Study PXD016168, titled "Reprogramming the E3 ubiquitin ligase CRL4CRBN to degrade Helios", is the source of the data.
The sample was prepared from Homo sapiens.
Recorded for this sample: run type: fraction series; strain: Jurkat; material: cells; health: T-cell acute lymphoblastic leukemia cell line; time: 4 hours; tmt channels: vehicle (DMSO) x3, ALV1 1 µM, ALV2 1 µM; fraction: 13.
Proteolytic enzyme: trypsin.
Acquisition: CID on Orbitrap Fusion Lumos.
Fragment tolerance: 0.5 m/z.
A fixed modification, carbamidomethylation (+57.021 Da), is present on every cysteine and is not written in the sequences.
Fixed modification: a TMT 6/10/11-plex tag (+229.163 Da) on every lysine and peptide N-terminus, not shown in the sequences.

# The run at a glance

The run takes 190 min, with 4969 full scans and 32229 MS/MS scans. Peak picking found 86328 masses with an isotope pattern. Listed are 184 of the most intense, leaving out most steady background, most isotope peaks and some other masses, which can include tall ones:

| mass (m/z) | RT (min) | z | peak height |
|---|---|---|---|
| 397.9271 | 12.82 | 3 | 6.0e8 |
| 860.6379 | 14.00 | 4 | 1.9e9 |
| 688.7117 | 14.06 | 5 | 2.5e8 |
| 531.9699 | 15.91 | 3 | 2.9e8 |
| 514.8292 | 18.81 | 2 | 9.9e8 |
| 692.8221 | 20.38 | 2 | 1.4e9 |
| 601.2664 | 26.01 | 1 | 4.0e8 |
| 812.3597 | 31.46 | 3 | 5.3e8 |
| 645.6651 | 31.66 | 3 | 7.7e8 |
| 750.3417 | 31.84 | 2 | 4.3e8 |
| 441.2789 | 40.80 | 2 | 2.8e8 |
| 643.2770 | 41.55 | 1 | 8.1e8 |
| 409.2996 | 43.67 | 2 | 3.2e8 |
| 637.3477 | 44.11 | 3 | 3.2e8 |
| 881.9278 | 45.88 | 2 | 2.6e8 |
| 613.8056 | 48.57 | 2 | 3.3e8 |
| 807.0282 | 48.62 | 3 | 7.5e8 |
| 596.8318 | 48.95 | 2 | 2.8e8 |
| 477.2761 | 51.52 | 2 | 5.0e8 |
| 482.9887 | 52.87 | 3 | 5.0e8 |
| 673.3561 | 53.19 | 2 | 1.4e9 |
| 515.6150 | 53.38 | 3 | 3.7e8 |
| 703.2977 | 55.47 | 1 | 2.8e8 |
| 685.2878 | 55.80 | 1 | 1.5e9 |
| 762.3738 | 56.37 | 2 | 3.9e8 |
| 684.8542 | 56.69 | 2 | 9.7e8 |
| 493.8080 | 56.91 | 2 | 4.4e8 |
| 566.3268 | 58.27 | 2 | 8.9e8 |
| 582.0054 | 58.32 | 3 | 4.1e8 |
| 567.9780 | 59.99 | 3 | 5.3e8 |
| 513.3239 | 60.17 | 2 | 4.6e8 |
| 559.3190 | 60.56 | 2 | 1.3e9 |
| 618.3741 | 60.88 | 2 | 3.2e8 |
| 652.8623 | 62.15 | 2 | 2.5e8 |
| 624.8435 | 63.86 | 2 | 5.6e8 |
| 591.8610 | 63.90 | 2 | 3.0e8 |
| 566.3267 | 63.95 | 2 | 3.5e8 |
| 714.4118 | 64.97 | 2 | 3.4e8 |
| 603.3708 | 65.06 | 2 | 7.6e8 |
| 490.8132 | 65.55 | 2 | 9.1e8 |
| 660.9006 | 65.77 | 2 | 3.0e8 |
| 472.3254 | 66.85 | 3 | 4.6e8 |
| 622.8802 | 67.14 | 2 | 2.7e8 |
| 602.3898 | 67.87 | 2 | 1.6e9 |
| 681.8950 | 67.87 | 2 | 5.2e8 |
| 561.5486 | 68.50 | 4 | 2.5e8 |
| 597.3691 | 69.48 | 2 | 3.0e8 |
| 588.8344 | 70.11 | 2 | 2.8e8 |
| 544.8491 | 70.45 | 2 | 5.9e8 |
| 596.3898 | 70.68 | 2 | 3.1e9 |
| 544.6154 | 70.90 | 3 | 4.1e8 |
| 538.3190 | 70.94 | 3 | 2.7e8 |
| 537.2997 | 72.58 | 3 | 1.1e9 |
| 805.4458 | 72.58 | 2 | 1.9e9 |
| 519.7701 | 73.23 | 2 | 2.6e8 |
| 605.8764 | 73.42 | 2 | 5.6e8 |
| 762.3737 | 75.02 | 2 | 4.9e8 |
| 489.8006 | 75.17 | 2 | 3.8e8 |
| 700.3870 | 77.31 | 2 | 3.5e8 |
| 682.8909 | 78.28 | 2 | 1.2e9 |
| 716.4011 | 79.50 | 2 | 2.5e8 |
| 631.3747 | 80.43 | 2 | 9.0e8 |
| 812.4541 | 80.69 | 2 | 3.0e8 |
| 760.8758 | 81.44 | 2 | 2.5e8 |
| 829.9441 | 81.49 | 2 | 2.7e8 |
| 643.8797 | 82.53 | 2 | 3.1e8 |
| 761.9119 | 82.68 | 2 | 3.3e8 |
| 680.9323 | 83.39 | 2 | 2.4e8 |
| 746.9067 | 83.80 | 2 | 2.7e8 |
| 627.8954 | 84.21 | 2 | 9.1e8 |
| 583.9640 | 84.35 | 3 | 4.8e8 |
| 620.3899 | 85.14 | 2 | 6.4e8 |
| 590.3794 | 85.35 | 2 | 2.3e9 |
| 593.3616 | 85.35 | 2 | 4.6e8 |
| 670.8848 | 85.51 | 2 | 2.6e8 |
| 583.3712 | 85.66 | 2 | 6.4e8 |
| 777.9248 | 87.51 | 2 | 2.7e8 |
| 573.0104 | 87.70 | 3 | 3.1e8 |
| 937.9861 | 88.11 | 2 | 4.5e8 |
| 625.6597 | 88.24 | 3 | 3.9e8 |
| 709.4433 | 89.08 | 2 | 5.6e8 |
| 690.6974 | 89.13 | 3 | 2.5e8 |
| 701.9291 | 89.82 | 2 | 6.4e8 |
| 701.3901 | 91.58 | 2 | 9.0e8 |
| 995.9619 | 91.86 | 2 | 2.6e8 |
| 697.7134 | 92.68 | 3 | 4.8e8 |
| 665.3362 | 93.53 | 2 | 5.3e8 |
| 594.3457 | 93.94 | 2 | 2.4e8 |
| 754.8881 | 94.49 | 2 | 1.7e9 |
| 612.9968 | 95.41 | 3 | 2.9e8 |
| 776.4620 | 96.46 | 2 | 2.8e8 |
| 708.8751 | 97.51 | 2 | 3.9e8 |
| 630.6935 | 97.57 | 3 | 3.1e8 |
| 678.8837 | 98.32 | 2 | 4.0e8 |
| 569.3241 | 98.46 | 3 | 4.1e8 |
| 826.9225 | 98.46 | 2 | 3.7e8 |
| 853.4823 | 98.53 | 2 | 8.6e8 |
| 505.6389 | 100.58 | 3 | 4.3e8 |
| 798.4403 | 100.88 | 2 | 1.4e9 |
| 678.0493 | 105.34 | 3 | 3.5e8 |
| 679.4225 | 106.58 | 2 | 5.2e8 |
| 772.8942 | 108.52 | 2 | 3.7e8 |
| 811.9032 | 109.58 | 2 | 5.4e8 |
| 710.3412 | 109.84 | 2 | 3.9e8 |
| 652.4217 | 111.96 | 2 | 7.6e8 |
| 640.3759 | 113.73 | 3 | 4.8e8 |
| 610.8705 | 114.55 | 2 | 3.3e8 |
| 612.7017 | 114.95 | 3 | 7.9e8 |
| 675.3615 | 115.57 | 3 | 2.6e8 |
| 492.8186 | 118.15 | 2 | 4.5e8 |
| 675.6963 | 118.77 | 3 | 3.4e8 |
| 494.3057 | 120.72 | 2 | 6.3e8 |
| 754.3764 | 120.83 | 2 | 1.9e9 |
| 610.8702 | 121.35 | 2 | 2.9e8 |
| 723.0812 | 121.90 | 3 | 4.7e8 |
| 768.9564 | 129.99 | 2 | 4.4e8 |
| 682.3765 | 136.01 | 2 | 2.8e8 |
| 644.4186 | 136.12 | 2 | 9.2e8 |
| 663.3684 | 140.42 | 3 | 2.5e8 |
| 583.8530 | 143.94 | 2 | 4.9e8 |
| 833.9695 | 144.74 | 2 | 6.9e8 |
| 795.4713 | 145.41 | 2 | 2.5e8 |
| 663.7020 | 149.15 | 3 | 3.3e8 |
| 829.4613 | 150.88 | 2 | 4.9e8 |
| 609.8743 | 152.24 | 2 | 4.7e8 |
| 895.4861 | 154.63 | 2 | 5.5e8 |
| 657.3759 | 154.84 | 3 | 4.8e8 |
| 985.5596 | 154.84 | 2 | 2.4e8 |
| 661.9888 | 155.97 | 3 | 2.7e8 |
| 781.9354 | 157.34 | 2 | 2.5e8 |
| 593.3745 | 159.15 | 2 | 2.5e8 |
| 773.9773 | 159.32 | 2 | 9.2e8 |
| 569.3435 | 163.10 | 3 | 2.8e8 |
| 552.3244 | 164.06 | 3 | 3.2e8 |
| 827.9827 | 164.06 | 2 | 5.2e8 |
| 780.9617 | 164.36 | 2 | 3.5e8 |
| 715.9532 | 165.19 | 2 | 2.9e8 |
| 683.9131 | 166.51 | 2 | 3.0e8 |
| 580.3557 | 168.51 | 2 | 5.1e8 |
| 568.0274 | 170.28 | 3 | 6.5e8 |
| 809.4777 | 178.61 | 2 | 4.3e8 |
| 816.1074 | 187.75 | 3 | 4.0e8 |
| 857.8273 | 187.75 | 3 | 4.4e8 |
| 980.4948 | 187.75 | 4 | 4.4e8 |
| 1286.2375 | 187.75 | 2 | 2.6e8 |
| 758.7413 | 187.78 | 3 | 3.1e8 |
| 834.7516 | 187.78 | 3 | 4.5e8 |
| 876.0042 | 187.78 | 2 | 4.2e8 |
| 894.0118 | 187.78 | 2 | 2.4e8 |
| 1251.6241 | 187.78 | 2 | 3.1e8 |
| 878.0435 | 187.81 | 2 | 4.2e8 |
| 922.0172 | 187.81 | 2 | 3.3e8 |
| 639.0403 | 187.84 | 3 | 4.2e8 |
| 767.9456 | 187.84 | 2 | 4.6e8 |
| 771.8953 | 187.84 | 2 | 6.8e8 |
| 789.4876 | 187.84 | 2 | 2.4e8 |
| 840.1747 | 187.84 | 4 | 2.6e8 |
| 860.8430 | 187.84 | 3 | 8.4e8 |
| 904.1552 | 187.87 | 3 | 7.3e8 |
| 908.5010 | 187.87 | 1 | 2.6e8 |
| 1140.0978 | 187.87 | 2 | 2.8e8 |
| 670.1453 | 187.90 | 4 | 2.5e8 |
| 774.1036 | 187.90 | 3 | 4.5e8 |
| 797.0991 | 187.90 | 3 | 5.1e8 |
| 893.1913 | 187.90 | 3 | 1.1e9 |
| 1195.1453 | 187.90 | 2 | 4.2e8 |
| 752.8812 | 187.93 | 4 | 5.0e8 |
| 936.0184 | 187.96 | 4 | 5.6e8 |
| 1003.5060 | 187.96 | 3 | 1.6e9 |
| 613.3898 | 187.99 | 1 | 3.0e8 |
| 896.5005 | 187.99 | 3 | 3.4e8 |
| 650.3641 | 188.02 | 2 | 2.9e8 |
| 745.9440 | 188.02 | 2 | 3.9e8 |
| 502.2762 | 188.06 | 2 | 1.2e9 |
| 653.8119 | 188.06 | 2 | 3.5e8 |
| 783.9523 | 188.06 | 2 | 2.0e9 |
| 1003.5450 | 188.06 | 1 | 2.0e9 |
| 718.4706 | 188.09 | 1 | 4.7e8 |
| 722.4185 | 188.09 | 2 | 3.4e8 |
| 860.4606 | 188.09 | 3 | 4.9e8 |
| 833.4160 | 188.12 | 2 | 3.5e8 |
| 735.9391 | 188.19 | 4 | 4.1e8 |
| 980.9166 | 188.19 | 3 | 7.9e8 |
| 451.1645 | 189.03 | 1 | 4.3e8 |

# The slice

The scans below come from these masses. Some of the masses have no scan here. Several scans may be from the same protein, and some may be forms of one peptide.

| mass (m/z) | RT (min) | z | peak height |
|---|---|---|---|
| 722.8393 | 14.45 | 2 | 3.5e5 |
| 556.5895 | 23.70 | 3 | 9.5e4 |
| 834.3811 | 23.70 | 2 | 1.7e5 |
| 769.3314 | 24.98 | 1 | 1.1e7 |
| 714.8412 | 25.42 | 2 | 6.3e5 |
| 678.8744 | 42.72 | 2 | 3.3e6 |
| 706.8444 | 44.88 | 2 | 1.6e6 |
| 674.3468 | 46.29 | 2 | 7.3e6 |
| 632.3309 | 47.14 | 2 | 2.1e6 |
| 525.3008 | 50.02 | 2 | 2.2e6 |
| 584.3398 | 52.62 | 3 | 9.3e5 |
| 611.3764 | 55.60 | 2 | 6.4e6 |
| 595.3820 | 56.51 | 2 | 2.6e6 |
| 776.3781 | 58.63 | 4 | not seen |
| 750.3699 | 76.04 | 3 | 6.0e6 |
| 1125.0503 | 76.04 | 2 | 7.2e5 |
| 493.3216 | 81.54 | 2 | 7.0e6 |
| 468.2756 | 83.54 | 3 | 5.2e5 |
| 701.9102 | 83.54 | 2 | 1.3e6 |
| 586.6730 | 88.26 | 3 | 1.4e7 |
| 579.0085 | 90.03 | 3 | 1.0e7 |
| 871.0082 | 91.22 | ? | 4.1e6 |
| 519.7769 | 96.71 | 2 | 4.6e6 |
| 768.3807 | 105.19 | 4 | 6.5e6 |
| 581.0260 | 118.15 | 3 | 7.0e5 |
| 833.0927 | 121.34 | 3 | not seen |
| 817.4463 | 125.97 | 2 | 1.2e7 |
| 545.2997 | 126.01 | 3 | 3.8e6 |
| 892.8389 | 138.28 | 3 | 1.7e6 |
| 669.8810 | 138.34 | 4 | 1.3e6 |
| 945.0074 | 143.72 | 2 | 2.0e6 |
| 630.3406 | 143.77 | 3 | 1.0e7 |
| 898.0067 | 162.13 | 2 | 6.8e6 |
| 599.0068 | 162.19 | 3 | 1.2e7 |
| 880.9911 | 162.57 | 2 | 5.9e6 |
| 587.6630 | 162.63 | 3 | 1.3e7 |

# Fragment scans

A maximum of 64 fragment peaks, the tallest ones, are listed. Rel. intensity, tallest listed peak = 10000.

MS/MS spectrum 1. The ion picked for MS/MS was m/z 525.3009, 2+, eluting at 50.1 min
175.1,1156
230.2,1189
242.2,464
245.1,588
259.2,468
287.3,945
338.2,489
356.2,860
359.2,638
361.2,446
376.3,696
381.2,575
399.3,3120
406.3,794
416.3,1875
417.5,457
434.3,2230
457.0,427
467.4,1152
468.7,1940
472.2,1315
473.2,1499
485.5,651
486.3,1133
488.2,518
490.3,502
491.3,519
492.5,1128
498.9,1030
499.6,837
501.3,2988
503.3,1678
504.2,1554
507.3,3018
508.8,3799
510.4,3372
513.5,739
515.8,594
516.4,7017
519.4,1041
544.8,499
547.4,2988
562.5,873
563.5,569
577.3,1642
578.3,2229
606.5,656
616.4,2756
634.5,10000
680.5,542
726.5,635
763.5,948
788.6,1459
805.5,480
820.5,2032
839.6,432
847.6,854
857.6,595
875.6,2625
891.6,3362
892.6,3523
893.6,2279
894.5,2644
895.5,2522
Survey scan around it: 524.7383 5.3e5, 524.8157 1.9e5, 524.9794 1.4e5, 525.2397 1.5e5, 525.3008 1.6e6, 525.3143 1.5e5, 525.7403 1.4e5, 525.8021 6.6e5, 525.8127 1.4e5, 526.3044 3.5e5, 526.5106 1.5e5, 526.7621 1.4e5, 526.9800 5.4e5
Explained peaks: 634.5 = b4 | 516.4 = precursor-H2O^2 | 399.3 = y4-NH3 | 547.4 = b3 | 616.4 = y6 | 875.6 = b7 | 434.3 = b2 | 416.3 = y4 or b2-H2O | 503.3 = y5 | 788.6 = b6 | 175.1 = y1 | 486.3 = y5-NH3 | 519.4 = a3 | 763.5 = y7 | 287.3 = b1 | 847.6 = a7 | 406.3 = a2 | 606.5 = a4 | 857.6 = b7-H2O | 245.1 = y2-NH3
Call: GFLSPGSR, 99%
Source protein: Telomere-associated protein RIF1 (RIF1, Q5UIP0)

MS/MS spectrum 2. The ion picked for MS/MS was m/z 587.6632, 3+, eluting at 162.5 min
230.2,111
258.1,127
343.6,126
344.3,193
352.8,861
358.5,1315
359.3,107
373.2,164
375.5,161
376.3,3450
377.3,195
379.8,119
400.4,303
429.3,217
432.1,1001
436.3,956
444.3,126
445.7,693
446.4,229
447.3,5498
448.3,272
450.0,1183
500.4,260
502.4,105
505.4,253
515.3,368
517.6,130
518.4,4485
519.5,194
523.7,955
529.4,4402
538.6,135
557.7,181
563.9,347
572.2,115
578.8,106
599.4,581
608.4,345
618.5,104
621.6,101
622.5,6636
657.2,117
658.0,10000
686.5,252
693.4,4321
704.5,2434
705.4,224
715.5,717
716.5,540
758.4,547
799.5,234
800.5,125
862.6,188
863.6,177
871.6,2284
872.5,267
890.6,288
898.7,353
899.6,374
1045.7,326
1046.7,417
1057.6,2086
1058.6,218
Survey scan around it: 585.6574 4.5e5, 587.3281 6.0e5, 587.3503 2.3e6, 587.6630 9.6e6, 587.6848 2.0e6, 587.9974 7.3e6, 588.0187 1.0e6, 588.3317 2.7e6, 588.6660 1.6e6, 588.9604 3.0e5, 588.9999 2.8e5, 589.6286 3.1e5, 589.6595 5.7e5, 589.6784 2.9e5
Explained peaks: 658.0 = b9^2 | 622.5 = b8^2 | 447.3 = y2 | 518.4 = y3 | 529.4 = b7^2 | 693.4 = b10^2 | 376.3 = y1 | 704.5 = y4 | 871.6 = b6 | 1057.6 = b7 | 358.5 = y1-H2O | 436.3 = b6^2 | 352.8 = y4^2 | 445.7 = y5^2 | 758.4 = b5 | 890.6 = y5 | 448.3 = y2+i | 872.5 = b6+i | 500.4 = y3-H2O | 686.5 = y4-H2O | 705.4 = y4+i | 1058.6 = b7+i | 429.3 = y2-H2O | 377.3 = y1+i | 519.5 = y3+i
Call: EAEAQLWWAAK, 99%
Source protein: Cilia- and flagella-associated protein 298 (CFAP298, P57076)

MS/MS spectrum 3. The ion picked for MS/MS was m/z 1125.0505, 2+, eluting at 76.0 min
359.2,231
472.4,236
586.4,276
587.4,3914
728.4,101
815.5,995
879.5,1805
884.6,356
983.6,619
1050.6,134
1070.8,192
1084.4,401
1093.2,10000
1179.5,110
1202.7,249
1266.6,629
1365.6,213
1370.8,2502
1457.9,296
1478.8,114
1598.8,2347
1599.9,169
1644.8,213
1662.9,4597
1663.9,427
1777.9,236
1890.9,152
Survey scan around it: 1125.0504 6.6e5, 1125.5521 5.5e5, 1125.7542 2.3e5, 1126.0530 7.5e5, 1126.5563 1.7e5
Explained peaks: 1662.9 = y16 | 587.4 = b3 | 1370.8 = b11 | 879.5 = y8 | 1266.6 = y12 | 983.6 = b7 | 1663.9 = y16+i | 884.6 = b6 | 1457.9 = b12 | 472.4 = b2 | 1777.9 = y17 | 359.2 = b1 | 1365.6 = y13 | 1644.8 = y16-H2O | 1890.9 = y18 | 1478.8 = y14
Call: ELDPSLVSANDSPSGM(ox)QTR, 99%
Source protein: Telomere-associated protein RIF1 (RIF1, Q5UIP0)

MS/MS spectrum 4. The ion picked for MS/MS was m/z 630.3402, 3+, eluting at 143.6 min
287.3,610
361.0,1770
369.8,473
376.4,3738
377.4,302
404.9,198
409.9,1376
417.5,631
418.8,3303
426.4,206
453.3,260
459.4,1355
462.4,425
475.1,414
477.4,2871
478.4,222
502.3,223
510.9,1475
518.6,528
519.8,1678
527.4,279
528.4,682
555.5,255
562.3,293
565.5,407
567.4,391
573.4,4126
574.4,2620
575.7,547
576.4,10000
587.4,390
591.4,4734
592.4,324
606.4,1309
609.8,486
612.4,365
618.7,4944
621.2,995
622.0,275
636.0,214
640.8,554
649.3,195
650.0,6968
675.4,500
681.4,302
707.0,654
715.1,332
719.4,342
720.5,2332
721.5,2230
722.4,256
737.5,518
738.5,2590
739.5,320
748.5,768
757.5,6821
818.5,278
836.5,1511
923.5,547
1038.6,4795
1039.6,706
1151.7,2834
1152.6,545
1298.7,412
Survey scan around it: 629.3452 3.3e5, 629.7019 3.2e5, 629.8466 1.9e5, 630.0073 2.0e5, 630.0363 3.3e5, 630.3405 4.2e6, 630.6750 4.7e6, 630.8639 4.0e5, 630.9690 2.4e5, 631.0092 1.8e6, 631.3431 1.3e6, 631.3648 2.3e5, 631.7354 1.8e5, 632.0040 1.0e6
Explained peaks: 576.4 = b8^2 | 650.0 = b9^2 | 757.5 = b11^2 | 1038.6 = b7 | 591.4 = y3 | 573.4 = y3-H2O | 376.4 = y1 | 418.8 = b5^2 | 477.4 = y2 | 1151.7 = b8 | 738.5 = y4 | 720.5 = y4-H2O | 519.8 = b7^2 | 836.5 = b5 | 510.9 = b7-H2O^2 | 459.4 = y2-H2O | 748.5 = b11-H2O^2 | 1039.6 = b7+i | 707.0 = b10^2 | 640.8 = b9-H2O^2 | 923.5 = b6 | 737.5 = b4 | 462.4 = b6^2 | 1298.7 = b9 | 567.4 = b8-H2O^2 | 719.4 = b4-H2O | 592.4 = y3+i | 739.5 = y4+i | 377.4 = y1+i | 527.4 = y7^2 | 818.5 = b5-H2O | 453.3 = b6-H2O^2 | 478.4 = y2+i | 426.4 = y5^2
Call: QYESVSDLFNTK, 99%
Source protein: Nesprin-2 (SYNE2, Q8WXH0)

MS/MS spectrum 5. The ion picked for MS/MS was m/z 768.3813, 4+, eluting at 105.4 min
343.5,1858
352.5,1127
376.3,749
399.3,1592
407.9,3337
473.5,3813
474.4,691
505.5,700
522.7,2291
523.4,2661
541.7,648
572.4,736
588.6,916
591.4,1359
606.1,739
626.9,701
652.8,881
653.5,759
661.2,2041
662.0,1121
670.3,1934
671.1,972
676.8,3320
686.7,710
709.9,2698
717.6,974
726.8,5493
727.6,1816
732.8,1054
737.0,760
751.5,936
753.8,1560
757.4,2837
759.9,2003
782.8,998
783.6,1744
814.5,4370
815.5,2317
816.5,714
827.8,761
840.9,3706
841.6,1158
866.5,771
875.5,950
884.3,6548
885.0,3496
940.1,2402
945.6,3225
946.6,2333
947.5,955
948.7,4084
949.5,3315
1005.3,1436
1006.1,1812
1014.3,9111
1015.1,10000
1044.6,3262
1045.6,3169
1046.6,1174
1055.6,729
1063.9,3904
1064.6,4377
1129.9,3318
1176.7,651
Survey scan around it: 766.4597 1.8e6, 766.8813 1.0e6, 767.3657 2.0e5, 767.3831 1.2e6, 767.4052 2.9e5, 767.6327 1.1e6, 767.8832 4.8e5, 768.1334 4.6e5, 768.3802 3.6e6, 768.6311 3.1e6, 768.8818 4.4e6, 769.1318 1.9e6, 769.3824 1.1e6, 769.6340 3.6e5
Explained peaks: 1014.3 = y15^2 | 884.3 = y13^2 | 814.5 = b5 | 948.7 = y14^2 | 1063.9 = y16^2 | 840.9 = y12^2 | 676.8 = y15^3 | 1044.6 = b7 | 945.6 = b6 | 946.6 = b6+i | 815.5 = b5+i | 522.7 = y11^3 or b7^2 | 753.8 = b11^2 | 591.4 = y3 | 782.8 = y11^2 | 376.3 = y1 | 606.1 = y8^2 | 572.4 = b3 | 541.7 = y7^2
Call: LDNNQMVMESDILQEDHHTSQK, 99%
Source protein: Telomere-associated protein RIF1 (RIF1, Q5UIP0)

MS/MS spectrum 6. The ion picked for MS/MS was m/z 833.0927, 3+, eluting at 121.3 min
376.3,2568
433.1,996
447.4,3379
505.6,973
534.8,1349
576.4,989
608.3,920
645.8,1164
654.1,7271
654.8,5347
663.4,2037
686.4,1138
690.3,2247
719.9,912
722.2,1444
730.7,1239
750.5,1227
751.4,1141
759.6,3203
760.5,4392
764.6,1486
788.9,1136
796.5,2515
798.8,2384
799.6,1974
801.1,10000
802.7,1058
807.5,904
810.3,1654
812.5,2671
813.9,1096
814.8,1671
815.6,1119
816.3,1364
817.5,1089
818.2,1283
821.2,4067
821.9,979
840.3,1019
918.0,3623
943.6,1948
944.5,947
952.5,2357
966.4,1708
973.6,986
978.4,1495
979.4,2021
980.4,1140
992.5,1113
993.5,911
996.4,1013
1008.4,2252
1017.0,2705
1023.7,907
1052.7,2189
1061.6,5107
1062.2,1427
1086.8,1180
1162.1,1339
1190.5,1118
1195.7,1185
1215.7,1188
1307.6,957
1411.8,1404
Explained peaks: 1061.6 = b19^2 | 918.0 = b16^2 | 447.4 = y2 | 1017.0 = b18-H2O^2 | 376.3 = y1 | 952.5 = y7 | 1052.7 = b19-H2O^2 | 663.4 = y4 | 799.6 = b6 | 764.6 = b13-H2O^2 | 1411.8 = y11 | 750.5 = y5 | 1215.7 = b10 | 1086.8 = b9 | 686.4 = b5 | 576.4 = y3 | 973.6 = b8 | 608.3 = b10^2
Call: ASQGLLSSIENSESDSSEAK, 90%
Source protein: Telomere-associated protein RIF1 (RIF1, Q5UIP0)

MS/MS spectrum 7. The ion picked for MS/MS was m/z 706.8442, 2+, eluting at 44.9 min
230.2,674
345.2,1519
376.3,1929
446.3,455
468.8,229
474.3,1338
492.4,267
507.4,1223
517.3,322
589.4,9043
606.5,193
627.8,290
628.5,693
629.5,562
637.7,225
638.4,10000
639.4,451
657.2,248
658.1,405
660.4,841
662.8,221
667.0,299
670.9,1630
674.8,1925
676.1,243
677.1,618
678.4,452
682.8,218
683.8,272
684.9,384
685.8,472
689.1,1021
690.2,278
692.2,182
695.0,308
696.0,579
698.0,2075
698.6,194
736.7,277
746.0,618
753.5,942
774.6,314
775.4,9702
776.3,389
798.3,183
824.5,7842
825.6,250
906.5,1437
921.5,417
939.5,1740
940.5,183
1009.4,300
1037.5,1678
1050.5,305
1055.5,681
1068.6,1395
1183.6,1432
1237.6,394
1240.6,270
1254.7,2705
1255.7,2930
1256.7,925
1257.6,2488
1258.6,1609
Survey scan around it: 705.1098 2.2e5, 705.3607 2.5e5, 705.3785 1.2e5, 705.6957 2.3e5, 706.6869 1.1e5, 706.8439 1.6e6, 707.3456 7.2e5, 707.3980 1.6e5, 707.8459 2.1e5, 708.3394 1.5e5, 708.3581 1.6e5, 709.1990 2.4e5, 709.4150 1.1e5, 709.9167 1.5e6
Explained peaks: 638.4 = y3 | 775.4 = b5 | 589.4 = b3 | 824.5 = y5 | 698.0 = precursor-H2O^2 | 376.3 = y1 | 939.5 = y6 | 1037.5 = b7 | 345.2 = b1 | 906.5 = b6 | 1068.6 = y7 | 474.3 = b2 | 507.4 = y2 | 753.5 = y4 | 660.4 = b4 | 446.3 = a2 | 639.4 = y3+i | 921.5 = y6-H2O | 776.3 = b5+i | 1050.5 = y7-H2O | 825.6 = y5+i | 940.5 = y6+i
Call: DEDADMMK, 99%
Source protein: Splicing factor C9orf78 (C9orf78, Q9NZ63)

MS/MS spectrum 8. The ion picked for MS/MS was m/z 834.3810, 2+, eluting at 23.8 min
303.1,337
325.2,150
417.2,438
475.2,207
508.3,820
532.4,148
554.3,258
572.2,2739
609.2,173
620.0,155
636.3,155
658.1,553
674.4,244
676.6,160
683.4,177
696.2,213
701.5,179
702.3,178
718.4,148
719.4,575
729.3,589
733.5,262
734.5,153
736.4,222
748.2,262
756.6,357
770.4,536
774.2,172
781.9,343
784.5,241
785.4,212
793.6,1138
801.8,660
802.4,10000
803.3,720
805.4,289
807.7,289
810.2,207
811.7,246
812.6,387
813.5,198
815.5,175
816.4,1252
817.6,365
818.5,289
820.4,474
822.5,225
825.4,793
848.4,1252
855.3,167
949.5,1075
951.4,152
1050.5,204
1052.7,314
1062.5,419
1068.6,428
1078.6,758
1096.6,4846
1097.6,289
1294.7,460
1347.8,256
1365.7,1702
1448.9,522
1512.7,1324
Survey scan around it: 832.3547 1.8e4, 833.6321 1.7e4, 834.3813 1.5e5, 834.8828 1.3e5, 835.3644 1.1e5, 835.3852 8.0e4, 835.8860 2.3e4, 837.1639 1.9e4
Explained peaks: 802.4 = y7-H2O | 1096.6 = b8 | 572.2 = y5 | 1365.7 = b11 | 1512.7 = b12 | 848.4 = b6 | 949.5 = b7 | 825.4 = precursor-H2O^2 | 1078.6 = b8-H2O | 803.3 = y7-H2O+i | 719.4 = y6 | 1294.7 = b10 | 1068.6 = a8 | 303.1 = y2 | 1097.6 = b8+i | 733.5 = b5 | 554.3 = y5-H2O | 1347.8 = b11-H2O | 475.2 = y4 | 734.5 = b5+i
Call: SQSSNDTFPTAM(ox)H, 99%
Source protein: Fumarate hydratase, mitochondrial (FH, P07954)

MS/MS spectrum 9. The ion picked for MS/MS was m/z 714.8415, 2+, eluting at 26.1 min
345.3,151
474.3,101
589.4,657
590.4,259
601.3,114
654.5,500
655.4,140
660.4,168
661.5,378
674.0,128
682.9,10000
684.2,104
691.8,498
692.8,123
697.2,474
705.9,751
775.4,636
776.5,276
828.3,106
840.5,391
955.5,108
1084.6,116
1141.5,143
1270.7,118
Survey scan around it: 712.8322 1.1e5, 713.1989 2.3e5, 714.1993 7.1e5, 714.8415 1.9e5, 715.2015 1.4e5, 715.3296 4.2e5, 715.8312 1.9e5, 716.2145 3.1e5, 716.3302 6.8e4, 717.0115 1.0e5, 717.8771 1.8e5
Compared with scan 7, this peptide measures about 15.99 Da heavier. The peaks in common include scan 7's b1, b3, b4 and b5. Shifted by that mass: that scan's y3 to 654.5, y5 to 840.5.
Explained peaks: 705.9 = precursor-H2O^2 | 589.4 = b3 | 775.4 = b5 | 654.5 = y3 | 840.5 = y5 | 776.5 = b5+i | 590.4 = b3+i | 660.4 = b4 | 345.3 = b1 | 655.4 = y3+i
Call: DEDADM(ox)MK, 55%; or DEDADMM(ox)K, 40%
Source protein: Splicing factor C9orf78 (C9orf78, Q9NZ63)

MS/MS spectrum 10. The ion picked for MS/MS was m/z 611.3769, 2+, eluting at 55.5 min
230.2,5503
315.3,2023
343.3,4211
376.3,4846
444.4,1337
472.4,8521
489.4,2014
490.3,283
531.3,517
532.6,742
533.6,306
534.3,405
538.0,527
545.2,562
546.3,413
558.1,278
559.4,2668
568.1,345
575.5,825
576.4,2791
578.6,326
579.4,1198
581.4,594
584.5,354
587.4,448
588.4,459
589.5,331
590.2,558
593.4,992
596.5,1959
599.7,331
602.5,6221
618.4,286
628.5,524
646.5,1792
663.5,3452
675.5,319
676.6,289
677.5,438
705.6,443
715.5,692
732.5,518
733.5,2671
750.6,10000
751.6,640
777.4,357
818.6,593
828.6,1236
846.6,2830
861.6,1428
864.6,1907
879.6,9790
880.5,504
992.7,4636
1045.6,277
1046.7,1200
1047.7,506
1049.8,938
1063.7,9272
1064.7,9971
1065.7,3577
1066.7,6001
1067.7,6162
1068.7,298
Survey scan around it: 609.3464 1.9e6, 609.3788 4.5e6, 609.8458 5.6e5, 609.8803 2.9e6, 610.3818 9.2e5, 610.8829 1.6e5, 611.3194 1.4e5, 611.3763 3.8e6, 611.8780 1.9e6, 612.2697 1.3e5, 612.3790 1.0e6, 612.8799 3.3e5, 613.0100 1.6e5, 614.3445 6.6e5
Explained peaks: 750.6 = y5 | 879.6 = y6 | 472.4 = b2 | 602.5 = precursor-H2O^2 | 376.3 = y1 | 343.3 = b1 | 663.5 = y4 | 846.6 = b6 | 576.4 = y3 | 733.5 = b5 | 559.4 = b3 | 315.3 = a1 | 489.4 = y2 | 646.5 = b4 | 861.6 = y6-H2O | 444.4 = a2 | 828.6 = b6-H2O | 715.5 = b5-H2O | 751.6 = y5+i | 818.6 = a6 | 628.5 = b4-H2O | 732.5 = y5-H2O | 531.3 = a3 | 880.5 = y6+i | 705.6 = a5 | 490.3 = y2+i
Call: LESSSLK, 90%; or IESSSLK, 5%
Source protein: Telomere-associated protein RIF1 (RIF1, Q5UIP0) (or a close relative)

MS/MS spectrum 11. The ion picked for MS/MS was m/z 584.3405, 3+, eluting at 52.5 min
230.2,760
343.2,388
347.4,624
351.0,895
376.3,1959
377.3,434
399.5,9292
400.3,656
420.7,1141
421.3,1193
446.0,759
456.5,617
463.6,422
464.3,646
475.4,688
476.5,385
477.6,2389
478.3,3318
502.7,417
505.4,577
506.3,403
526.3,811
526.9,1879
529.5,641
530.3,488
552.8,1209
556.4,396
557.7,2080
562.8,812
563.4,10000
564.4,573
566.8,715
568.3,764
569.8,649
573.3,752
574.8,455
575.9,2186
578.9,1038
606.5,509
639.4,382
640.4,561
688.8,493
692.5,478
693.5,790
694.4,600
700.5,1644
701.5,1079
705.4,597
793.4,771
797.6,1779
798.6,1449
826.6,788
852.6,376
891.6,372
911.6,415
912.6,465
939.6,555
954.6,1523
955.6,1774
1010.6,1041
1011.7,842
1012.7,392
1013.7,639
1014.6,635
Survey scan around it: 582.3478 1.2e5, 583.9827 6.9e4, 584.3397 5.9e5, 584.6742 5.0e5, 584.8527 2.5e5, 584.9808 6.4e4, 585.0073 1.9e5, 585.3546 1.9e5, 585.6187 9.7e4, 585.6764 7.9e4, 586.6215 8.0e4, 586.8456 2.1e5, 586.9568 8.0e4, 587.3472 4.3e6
Explained peaks: 399.5 = y5^2 | 477.6 = b6^2 | 376.3 = y1 | 797.6 = y5 | 700.5 = y4 | 954.6 = b6 | 420.7 = b5^2 | 351.0 = y4^2 | 526.3 = b7^2 | 693.5 = b4 | 475.4 = y2 | 456.5 = y6^2 | 574.8 = b8^2 | 377.3 = y1+i | 911.6 = y6 | 556.4 = b3 | 343.2 = b1
Call: LNVHM(ox)NPPQVK, 99%
Source protein: Signal transducer and activator of transcription 5B (STAT5B, P51692) (or a close relative)

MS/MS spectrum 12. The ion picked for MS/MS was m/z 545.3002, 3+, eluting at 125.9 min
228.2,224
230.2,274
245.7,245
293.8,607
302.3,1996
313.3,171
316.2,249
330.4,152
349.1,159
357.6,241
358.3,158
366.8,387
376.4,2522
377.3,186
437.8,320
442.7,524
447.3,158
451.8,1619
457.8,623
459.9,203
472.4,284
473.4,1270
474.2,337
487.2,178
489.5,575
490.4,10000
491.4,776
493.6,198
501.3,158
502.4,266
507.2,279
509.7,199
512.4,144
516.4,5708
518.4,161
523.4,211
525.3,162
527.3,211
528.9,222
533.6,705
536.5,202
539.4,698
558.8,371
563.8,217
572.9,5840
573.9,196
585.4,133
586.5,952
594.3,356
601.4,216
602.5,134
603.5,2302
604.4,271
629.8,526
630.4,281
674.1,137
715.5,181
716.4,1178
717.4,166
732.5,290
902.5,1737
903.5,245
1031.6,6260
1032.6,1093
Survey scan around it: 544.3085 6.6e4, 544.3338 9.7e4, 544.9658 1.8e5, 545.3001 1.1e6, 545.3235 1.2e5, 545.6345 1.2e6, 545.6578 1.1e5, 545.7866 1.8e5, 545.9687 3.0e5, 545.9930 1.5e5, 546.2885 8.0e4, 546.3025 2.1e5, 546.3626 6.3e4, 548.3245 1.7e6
Explained peaks: 490.4 = y2 | 1031.6 = b6 | 572.9 = b7^2 | 516.4 = b6^2 | 376.4 = y1 | 603.5 = y3 | 302.3 = y3^2 | 902.5 = b5 | 451.8 = b5^2 | 473.4 = y2-NH3 | 716.4 = b4 | 1032.6 = b6+i | 586.5 = y3-NH3 | 491.4 = y2+i | 366.8 = y4^2 | 474.2 = y2-NH3+i | 732.5 = y4 | 604.4 = y3+i | 903.5 = b5+i | 245.7 = y2^2 | 601.4 = b3 | 459.9 = y5^2 | 377.3 = y1+i | 717.4 = b4+i
Call: LEEDWEINK, 99%
Source protein: Nesprin-2 (SYNE2, Q8WXH0)

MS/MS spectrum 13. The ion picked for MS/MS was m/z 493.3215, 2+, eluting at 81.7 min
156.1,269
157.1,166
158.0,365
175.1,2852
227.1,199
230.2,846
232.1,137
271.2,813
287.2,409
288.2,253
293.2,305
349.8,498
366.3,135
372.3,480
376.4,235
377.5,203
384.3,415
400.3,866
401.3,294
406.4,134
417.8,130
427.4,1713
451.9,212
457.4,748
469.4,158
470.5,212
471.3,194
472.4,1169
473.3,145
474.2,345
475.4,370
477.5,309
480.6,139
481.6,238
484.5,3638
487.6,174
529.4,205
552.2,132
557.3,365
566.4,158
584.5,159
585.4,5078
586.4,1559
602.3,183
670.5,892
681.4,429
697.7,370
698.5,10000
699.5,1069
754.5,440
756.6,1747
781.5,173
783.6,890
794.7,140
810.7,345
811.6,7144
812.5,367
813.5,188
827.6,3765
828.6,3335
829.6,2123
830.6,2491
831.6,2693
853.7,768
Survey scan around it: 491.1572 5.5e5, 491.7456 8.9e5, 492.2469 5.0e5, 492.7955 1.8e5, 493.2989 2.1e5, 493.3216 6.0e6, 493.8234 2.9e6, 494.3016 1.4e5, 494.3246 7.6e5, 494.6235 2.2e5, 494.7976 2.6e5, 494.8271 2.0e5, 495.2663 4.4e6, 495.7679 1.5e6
Explained peaks: 698.5 = b5 | 811.6 = b6 | 585.4 = b4 | 484.5 = precursor-H2O^2 | 175.1 = y1 | 586.4 = y5 | 699.5 = y6 | 670.5 = a5 | 783.6 = a6 | 400.3 = b2 | 271.2 = y2-NH3 | 457.4 = b3 | 372.3 = a2 | 681.4 = b5-NH3 | 384.3 = y3-NH3 | 287.2 = b1 | 812.5 = b6+i | 158.0 = y1-NH3 | 401.3 = y3 | 288.2 = y2 | 529.4 = y4
Call: GLGQLIR, 99%
Source protein: Telomere-associated protein RIF1 (RIF1, Q5UIP0)

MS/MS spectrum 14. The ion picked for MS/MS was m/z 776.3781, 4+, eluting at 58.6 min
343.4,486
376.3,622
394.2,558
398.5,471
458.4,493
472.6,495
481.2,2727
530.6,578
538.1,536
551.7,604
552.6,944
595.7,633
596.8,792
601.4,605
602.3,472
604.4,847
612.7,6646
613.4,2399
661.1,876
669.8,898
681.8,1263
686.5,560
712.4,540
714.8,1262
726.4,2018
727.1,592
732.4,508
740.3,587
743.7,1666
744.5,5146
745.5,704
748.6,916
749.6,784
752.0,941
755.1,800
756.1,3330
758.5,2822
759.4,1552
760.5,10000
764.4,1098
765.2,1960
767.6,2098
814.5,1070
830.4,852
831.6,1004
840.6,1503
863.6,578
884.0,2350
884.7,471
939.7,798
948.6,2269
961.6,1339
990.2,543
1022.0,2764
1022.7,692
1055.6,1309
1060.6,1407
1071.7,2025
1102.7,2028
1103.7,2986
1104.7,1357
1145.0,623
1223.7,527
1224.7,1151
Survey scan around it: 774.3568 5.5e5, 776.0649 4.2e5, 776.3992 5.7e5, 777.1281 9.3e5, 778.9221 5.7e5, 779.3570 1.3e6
Relative to scan 5, the neutral mass is about 31.99 Da heavier. Recurring here: that scan's b5, y1, y12^2 and y13^2.
Explained peaks: 1022.0 = y15^2 | 884.0 = y13^2 | 948.6 = y14^2 or y6-H2O | 1071.7 = y16^2 | 726.4 = y10^2 | 840.6 = y12^2 | 1060.6 = b7 | 961.6 = b6 | 681.8 = y15^3 | 714.8 = y16^3 | 814.5 = b5 | 831.6 = y12-H2O^2 | 669.8 = y9^2 | 1145.0 = y17^2 | 376.3 = y1 | 686.5 = b4 | 458.4 = b2 | 343.4 = b1
Call: LDNNQM(ox)VM(ox)ESDILQEDHHTSQK, 99%
Source protein: Telomere-associated protein RIF1 (RIF1, Q5UIP0)

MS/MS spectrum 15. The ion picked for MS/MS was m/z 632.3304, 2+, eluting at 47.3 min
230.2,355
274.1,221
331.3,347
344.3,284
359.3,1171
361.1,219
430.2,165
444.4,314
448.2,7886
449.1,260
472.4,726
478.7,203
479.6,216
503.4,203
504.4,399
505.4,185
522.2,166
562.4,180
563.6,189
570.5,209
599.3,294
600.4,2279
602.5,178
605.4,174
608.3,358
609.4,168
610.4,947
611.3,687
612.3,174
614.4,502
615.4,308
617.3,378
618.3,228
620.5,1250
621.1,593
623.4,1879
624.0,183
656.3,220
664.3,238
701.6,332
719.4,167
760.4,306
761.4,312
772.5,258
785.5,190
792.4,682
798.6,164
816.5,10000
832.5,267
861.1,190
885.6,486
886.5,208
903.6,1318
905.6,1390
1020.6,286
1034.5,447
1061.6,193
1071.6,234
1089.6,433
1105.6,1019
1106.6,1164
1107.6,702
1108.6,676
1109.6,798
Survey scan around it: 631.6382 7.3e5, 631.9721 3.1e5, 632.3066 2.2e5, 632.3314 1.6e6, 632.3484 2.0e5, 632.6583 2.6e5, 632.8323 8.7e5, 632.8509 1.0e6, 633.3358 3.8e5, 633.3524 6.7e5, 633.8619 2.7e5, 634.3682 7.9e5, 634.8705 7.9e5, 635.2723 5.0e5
Explained peaks: 816.5 = b5 | 448.2 = y3 | 600.4 = b3 | 623.4 = precursor-H2O^2 | 905.6 = y7 | 903.6 = b6 | 359.3 = b1 | 472.4 = b2 | 792.4 = y6 | 885.6 = b6-H2O | 1089.6 = b7 | 331.3 = a1 | 701.6 = b4 | 444.4 = a2 | 344.3 = y2-NH3 | 449.1 = y3+i | 664.3 = y5 | 1071.6 = b7-H2O | 361.1 = y2
Call: EIQTDSWR, 99%
Source protein: Nesprin-2 (SYNE2, Q8WXH0)

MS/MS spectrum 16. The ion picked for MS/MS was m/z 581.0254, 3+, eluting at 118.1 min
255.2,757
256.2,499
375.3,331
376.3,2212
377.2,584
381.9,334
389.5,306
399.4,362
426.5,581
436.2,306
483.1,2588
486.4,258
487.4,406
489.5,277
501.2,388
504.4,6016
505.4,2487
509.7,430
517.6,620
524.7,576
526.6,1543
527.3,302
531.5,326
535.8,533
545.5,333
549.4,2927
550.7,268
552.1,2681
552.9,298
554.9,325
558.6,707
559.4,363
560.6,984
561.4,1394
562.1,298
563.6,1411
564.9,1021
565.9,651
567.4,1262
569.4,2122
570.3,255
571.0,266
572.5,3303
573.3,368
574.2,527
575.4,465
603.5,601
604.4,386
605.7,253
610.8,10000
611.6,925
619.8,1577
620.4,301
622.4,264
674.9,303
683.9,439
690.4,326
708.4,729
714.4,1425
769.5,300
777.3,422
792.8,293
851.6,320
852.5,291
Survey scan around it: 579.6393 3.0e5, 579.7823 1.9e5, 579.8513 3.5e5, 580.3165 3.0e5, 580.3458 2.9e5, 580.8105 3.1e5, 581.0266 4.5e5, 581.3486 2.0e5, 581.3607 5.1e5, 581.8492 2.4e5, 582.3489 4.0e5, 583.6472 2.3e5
Explained peaks: 610.8 = b11-H2O^2 | 504.4 = y2 | 483.1 = b8^2 | 505.4 = y2+i | 376.3 = y1 | 619.8 = b11^2 | 526.6 = b9^2 | 603.5 = y3 | 377.2 = y1+i | 690.4 = y4 | 851.6 = b7
Call: PTAAAPIISSVQK, 99%
Source protein: Polyphosphoinositide phosphatase (FIG4, Q92562)

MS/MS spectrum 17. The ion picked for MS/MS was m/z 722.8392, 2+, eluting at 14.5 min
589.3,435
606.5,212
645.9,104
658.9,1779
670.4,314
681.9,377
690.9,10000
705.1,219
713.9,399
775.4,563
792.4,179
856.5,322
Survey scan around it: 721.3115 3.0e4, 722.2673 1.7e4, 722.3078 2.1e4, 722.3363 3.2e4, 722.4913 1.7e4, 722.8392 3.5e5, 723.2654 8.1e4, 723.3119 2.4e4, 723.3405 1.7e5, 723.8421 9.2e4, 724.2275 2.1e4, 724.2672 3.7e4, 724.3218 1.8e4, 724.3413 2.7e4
Compared with scan 7, the neutral mass is about 31.99 Da heavier. Recurring here: scan 7's b3 and b5. Shifted by that mass: that scan's y3 to 670.4, y5 to 856.5.
Explained peaks: 775.4 = b5 | 589.3 = b3 | 713.9 = precursor-H2O^2 | 856.5 = y5 | 670.4 = y3
Call: DEDADM(ox)M(ox)K, 90%
Source protein: Splicing factor C9orf78 (C9orf78, Q9NZ63)

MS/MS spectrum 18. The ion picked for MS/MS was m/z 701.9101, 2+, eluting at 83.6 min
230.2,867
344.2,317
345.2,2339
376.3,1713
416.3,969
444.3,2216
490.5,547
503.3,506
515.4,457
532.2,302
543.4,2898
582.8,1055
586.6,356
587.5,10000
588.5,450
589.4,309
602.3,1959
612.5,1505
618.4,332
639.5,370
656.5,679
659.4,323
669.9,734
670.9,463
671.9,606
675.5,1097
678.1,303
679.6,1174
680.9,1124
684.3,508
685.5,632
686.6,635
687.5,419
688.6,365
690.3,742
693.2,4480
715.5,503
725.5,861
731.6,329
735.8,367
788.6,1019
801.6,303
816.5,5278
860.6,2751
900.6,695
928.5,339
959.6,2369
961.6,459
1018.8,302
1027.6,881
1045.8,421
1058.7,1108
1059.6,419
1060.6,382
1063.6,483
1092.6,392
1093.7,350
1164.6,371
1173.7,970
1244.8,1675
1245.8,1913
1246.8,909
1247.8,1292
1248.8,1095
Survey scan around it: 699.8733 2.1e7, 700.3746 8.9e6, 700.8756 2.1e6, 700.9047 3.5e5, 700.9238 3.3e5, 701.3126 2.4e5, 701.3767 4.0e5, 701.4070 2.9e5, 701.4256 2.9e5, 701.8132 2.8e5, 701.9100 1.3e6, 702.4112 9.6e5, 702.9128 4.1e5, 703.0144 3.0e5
Explained peaks: 587.5 = y3 | 816.5 = b5 | 693.2 = precursor-H2O^2 | 543.4 = b3 | 860.6 = y5 | 959.6 = y6 | 345.2 = b1 | 444.3 = b2 | 376.3 = y1 | 1058.7 = y7 | 788.6 = a5 | 416.3 = a2 | 1027.6 = b7 | 685.5 = b4-H2O | 490.5 = y2 | 515.4 = a3 | 588.5 = y3+i | 1059.6 = y7+i
Call: DVVCIPNK, 99%
Source protein: Zinc finger protein 518B (ZNF518B, Q9C0D4)

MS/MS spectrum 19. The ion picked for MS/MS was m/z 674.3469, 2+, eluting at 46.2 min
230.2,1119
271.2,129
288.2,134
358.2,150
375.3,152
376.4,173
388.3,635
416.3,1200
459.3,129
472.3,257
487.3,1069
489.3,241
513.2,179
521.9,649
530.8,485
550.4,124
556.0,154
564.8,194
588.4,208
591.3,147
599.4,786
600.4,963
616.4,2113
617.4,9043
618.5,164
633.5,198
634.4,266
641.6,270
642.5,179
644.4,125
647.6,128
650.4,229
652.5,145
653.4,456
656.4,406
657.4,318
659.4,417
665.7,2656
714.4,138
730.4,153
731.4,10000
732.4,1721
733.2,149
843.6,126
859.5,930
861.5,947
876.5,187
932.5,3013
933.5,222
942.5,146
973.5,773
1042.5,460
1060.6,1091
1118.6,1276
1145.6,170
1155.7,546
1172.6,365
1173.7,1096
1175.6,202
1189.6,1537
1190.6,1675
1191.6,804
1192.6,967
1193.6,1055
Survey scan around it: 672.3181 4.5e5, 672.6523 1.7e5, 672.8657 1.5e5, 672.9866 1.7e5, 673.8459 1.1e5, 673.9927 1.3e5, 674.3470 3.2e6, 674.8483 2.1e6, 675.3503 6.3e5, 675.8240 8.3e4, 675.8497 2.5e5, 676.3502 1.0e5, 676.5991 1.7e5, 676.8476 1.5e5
Explained peaks: 731.4 = b4 | 617.4 = y5 | 932.5 = y8 | 665.7 = precursor-H2O^2 | 616.4 = b3 | 416.3 = b1 | 1173.7 = b8 | 1060.6 = b7 | 487.3 = b2 | 600.4 = y5-NH3 | 861.5 = y7 | 859.5 = b5 | 973.5 = b6 | 388.3 = a1 | 1155.7 = b8-H2O | 1042.5 = b7-H2O | 472.3 = y4-NH3 | 489.3 = y4 | 933.5 = y8+i | 588.4 = a3 | 618.5 = y5+i | 375.3 = y3
Call: WAEDQNSLR, 99%
Source protein: RANBP2-like and GRIP domain-containing protein 1 (RGPD1, P0DJD0) (or a close relative)

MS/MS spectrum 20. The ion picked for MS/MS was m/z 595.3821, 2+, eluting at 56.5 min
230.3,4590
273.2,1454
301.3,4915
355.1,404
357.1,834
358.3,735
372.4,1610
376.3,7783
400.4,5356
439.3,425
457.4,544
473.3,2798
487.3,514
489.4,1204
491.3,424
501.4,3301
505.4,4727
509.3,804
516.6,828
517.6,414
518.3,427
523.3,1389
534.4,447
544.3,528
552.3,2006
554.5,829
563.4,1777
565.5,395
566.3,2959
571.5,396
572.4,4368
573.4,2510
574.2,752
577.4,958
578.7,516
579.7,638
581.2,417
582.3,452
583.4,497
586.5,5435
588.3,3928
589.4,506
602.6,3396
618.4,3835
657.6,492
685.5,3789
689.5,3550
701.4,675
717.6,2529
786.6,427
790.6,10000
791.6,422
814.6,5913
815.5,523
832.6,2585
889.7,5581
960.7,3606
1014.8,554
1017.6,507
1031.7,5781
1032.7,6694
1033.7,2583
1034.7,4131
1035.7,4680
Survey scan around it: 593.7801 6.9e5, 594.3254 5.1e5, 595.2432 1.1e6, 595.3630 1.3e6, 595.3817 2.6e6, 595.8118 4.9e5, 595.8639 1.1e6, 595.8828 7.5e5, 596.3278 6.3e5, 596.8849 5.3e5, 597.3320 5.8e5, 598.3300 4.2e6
Explained peaks: 790.6 = y5 | 376.3 = y1 | 814.6 = b6 | 889.7 = y6 | 586.5 = precursor-H2O^2 | 400.4 = b2 | 301.3 = b1 | 505.4 = y2 | 572.4 = b4 | 618.4 = y3 | 685.5 = b5 | 689.5 = y4 | 501.4 = b3 | 473.3 = a3 | 372.4 = a2 | 273.2 = a1 | 554.5 = b4-H2O | 815.5 = b6+i | 487.3 = y2-H2O | 657.6 = a5 | 786.6 = a6 | 791.6 = y5+i
Call: AVTAIEK, 99%
Source protein: Nesprin-2 (SYNE2, Q8WXH0)

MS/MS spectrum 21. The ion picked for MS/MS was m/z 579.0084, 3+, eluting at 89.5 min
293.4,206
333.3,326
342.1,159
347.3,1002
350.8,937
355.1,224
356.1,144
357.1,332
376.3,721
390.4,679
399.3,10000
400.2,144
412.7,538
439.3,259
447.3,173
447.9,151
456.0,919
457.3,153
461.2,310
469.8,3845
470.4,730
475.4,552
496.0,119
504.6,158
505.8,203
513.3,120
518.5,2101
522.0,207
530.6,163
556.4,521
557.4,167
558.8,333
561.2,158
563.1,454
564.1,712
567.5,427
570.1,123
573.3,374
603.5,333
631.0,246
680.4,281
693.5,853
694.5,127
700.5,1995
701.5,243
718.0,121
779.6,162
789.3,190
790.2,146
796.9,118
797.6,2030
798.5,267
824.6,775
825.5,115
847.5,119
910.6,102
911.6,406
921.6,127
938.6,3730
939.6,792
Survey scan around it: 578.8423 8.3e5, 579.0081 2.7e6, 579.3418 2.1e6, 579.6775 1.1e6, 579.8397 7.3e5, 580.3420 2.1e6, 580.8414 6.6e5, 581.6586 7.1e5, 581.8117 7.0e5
Against scan 11, this peptide measures about 16.00 Da lighter. Shared peaks include scan 11's b4, y1, y2, y4, y4^2, y5, y5^2 and y6. Shifted by that mass, divided by the ion's charge: that scan's b5^2 to 412.7, b6 to 938.6, b6^2 to 469.8, b7^2 to 518.5.
Explained peaks: 399.3 = y5^2 | 469.8 = b6^2 | 938.6 = b6 | 518.5 = b7^2 | 797.6 = y5 | 700.5 = y4 | 347.3 = b4^2 | 350.8 = y4^2 | 693.5 = b4 | 939.6 = b6+i | 824.6 = b5 | 376.3 = y1 | 475.4 = y2 | 412.7 = b5^2 | 556.4 = b3 | 911.6 = y6 | 603.5 = y3 | 680.4 = b10^2 | 798.5 = y5+i | 439.3 = b2-H2O | 701.5 = y4+i | 522.0 = y7^2 | 557.4 = b3+i | 694.5 = b4+i | 825.5 = b5+i
Call: LNVHMNPPQVK, 99%
Source protein: Signal transducer and activator of transcription 5B (STAT5B, P51692) (or a close relative)

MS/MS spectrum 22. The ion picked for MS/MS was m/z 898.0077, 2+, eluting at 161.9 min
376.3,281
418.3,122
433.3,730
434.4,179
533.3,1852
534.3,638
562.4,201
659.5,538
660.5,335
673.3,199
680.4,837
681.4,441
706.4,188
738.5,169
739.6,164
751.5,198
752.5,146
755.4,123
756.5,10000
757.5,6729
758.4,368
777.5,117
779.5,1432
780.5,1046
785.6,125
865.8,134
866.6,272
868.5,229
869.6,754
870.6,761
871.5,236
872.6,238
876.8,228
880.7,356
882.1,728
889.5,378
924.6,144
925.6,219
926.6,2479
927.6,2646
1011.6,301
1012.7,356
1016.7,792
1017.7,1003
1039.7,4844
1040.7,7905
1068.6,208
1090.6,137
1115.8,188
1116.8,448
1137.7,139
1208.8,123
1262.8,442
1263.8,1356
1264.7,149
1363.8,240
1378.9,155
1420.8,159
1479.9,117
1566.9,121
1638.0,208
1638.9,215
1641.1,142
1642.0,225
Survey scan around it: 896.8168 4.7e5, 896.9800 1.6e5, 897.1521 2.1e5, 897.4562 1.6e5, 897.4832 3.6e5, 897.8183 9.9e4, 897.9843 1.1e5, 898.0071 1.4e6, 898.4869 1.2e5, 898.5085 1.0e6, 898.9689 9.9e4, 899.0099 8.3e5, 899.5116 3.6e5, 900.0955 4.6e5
Explained peaks: 756.5 = y5 | 1039.7 = b7 | 926.6 = b6 | 533.3 = b3 | 779.5 = b5 | 680.4 = b4 | 1016.7 = y7 | 869.6 = y6 | 433.3 = y2 | 534.3 = b3+i | 659.5 = y4 | 1262.8 = y9 | 681.4 = b4+i | 1011.6 = a7 | 376.3 = y1 | 562.4 = y3 | 434.4 = y2+i
Call: STDFVFIPPEGK, 99%
Source protein: Telomere-associated protein RIF1 (RIF1, Q5UIP0)

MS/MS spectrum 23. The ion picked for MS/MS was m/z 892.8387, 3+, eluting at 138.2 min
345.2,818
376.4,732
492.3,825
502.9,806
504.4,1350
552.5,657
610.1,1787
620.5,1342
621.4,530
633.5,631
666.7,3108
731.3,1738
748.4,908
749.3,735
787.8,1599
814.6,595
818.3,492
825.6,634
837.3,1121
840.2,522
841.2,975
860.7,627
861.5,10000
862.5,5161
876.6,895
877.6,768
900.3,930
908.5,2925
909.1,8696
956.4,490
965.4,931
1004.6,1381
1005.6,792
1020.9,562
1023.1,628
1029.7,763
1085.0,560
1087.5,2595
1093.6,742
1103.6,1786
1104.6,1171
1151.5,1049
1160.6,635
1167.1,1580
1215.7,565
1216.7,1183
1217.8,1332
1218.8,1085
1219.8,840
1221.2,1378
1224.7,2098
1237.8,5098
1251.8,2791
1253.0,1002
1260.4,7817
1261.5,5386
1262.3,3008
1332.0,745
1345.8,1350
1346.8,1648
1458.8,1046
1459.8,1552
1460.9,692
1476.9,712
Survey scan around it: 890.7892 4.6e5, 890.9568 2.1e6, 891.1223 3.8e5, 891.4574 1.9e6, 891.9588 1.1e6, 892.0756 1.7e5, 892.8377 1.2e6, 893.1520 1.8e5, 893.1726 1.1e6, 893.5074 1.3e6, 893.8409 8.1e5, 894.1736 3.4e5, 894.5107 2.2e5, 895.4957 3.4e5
Explained peaks: 861.5 = y5 | 862.5 = y5+i | 666.7 = y7^2 | 908.5 = b11^2 | 1087.5 = b14^2 | 610.1 = y6^2 | 1103.6 = b7 | 787.8 = y9^2 | 1167.1 = y15^2 | 1004.6 = b6 | 504.4 = y2 | 1345.8 = b9 | 620.5 = b3 | 1216.7 = b8 | 1104.6 = b7+i | 837.3 = y10^2 | 1218.8 = y6 | 1151.5 = b15^2 | 1458.8 = b10 | 965.4 = y12^2 | 748.4 = b4 | 876.6 = b5 | 1219.8 = y6+i | 492.3 = b2 | 345.2 = b1 | 502.9 = b6^2 | 1005.6 = b6+i | 1332.0 = y7 | 376.4 = y1 | 633.5 = y3 | 621.4 = b3+i
Call: DFQQQQVLELKPMEQK, 99%
Source protein: Nesprin-2 (SYNE2, Q8WXH0)

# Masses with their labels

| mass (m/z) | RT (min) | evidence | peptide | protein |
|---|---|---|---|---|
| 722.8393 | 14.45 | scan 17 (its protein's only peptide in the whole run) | DEDADM(ox)M(ox)K | C9orf78 (rests on one peptide) |
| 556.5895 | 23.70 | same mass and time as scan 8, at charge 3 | SQSSNDTFPTAM(ox)H | FH |
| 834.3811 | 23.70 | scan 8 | SQSSNDTFPTAM(ox)H | FH |
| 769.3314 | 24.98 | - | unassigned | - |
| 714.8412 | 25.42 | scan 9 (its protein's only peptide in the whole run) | DEDADM(ox)MK (site uncertain) | C9orf78 (rests on one peptide) |
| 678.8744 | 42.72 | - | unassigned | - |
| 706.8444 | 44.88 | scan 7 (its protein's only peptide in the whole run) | DEDADMMK | C9orf78 (rests on one peptide) |
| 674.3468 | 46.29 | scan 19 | WAEDQNSLR | RGPD1 (or a close relative) |
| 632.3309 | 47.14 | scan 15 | EIQTDSWR | SYNE2 |
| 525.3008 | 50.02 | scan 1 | GFLSPGSR | RIF1 |
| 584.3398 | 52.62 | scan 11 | LNVHM(ox)NPPQVK | STAT5B (or a close relative) |
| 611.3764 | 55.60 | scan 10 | LESSSLK | RIF1 (or a close relative) |
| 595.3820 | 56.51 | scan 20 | AVTAIEK | SYNE2 |
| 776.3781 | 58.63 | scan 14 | LDNNQM(ox)VM(ox)ESDILQEDHHTSQK | RIF1 |
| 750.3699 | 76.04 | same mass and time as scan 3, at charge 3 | ELDPSLVSANDSPSGM(ox)QTR | RIF1 |
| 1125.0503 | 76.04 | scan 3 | ELDPSLVSANDSPSGM(ox)QTR | RIF1 |
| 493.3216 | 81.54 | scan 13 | GLGQLIR | RIF1 |
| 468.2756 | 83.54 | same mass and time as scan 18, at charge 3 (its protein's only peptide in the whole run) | DVVCIPNK | ZNF518B (rests on one peptide) |
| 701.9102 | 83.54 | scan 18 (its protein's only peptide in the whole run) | DVVCIPNK | ZNF518B (rests on one peptide) |
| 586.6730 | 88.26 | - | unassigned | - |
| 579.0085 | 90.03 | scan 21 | LNVHMNPPQVK | STAT5B (or a close relative) |
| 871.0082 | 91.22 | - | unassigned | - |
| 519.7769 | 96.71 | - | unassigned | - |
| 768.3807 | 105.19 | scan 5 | LDNNQMVMESDILQEDHHTSQK | RIF1 |
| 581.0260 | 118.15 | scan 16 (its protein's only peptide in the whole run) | PTAAAPIISSVQK | FIG4 (rests on one peptide) |
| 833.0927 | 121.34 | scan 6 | ASQGLLSSIENSESDSSEAK | RIF1 |
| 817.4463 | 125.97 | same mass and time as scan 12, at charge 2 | LEEDWEINK | SYNE2 |
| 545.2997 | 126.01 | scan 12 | LEEDWEINK | SYNE2 |
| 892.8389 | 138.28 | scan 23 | DFQQQQVLELKPMEQK | SYNE2 |
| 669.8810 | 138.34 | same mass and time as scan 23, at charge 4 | DFQQQQVLELKPMEQK | SYNE2 |
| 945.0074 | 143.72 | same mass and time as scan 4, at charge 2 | QYESVSDLFNTK | SYNE2 |
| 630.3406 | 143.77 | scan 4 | QYESVSDLFNTK | SYNE2 |
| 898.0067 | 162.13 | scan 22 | STDFVFIPPEGK | RIF1 |
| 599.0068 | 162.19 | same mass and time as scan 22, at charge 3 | STDFVFIPPEGK | RIF1 |
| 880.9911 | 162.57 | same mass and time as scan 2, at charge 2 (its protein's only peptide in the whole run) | EAEAQLWWAAK | CFAP298 (rests on one peptide) |
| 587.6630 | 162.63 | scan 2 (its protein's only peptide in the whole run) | EAEAQLWWAAK | CFAP298 (rests on one peptide) |

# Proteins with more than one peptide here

- Scans 1, 3, 5, 6, 10, 13, 14 and 22: 7 peptides of Telomere-associated protein RIF1 (RIF1, Q5UIP0). These scans cover residues 1028-1034, 1046-1057, 1541-1560, 2098-2119, 2150-2168, 2257-2264 and 2317-2323 of its 2472 residues. 1 of the peptides could also come from a close relative.
- Scans 4, 12, 15, 20 and 23: 5 peptides of Nesprin-2 (SYNE2, Q8WXH0). These scans cover residues 1817-1828, 2399-2407, 3208-3214, 4381-4396 and 6372-6379 of its 6885 residues.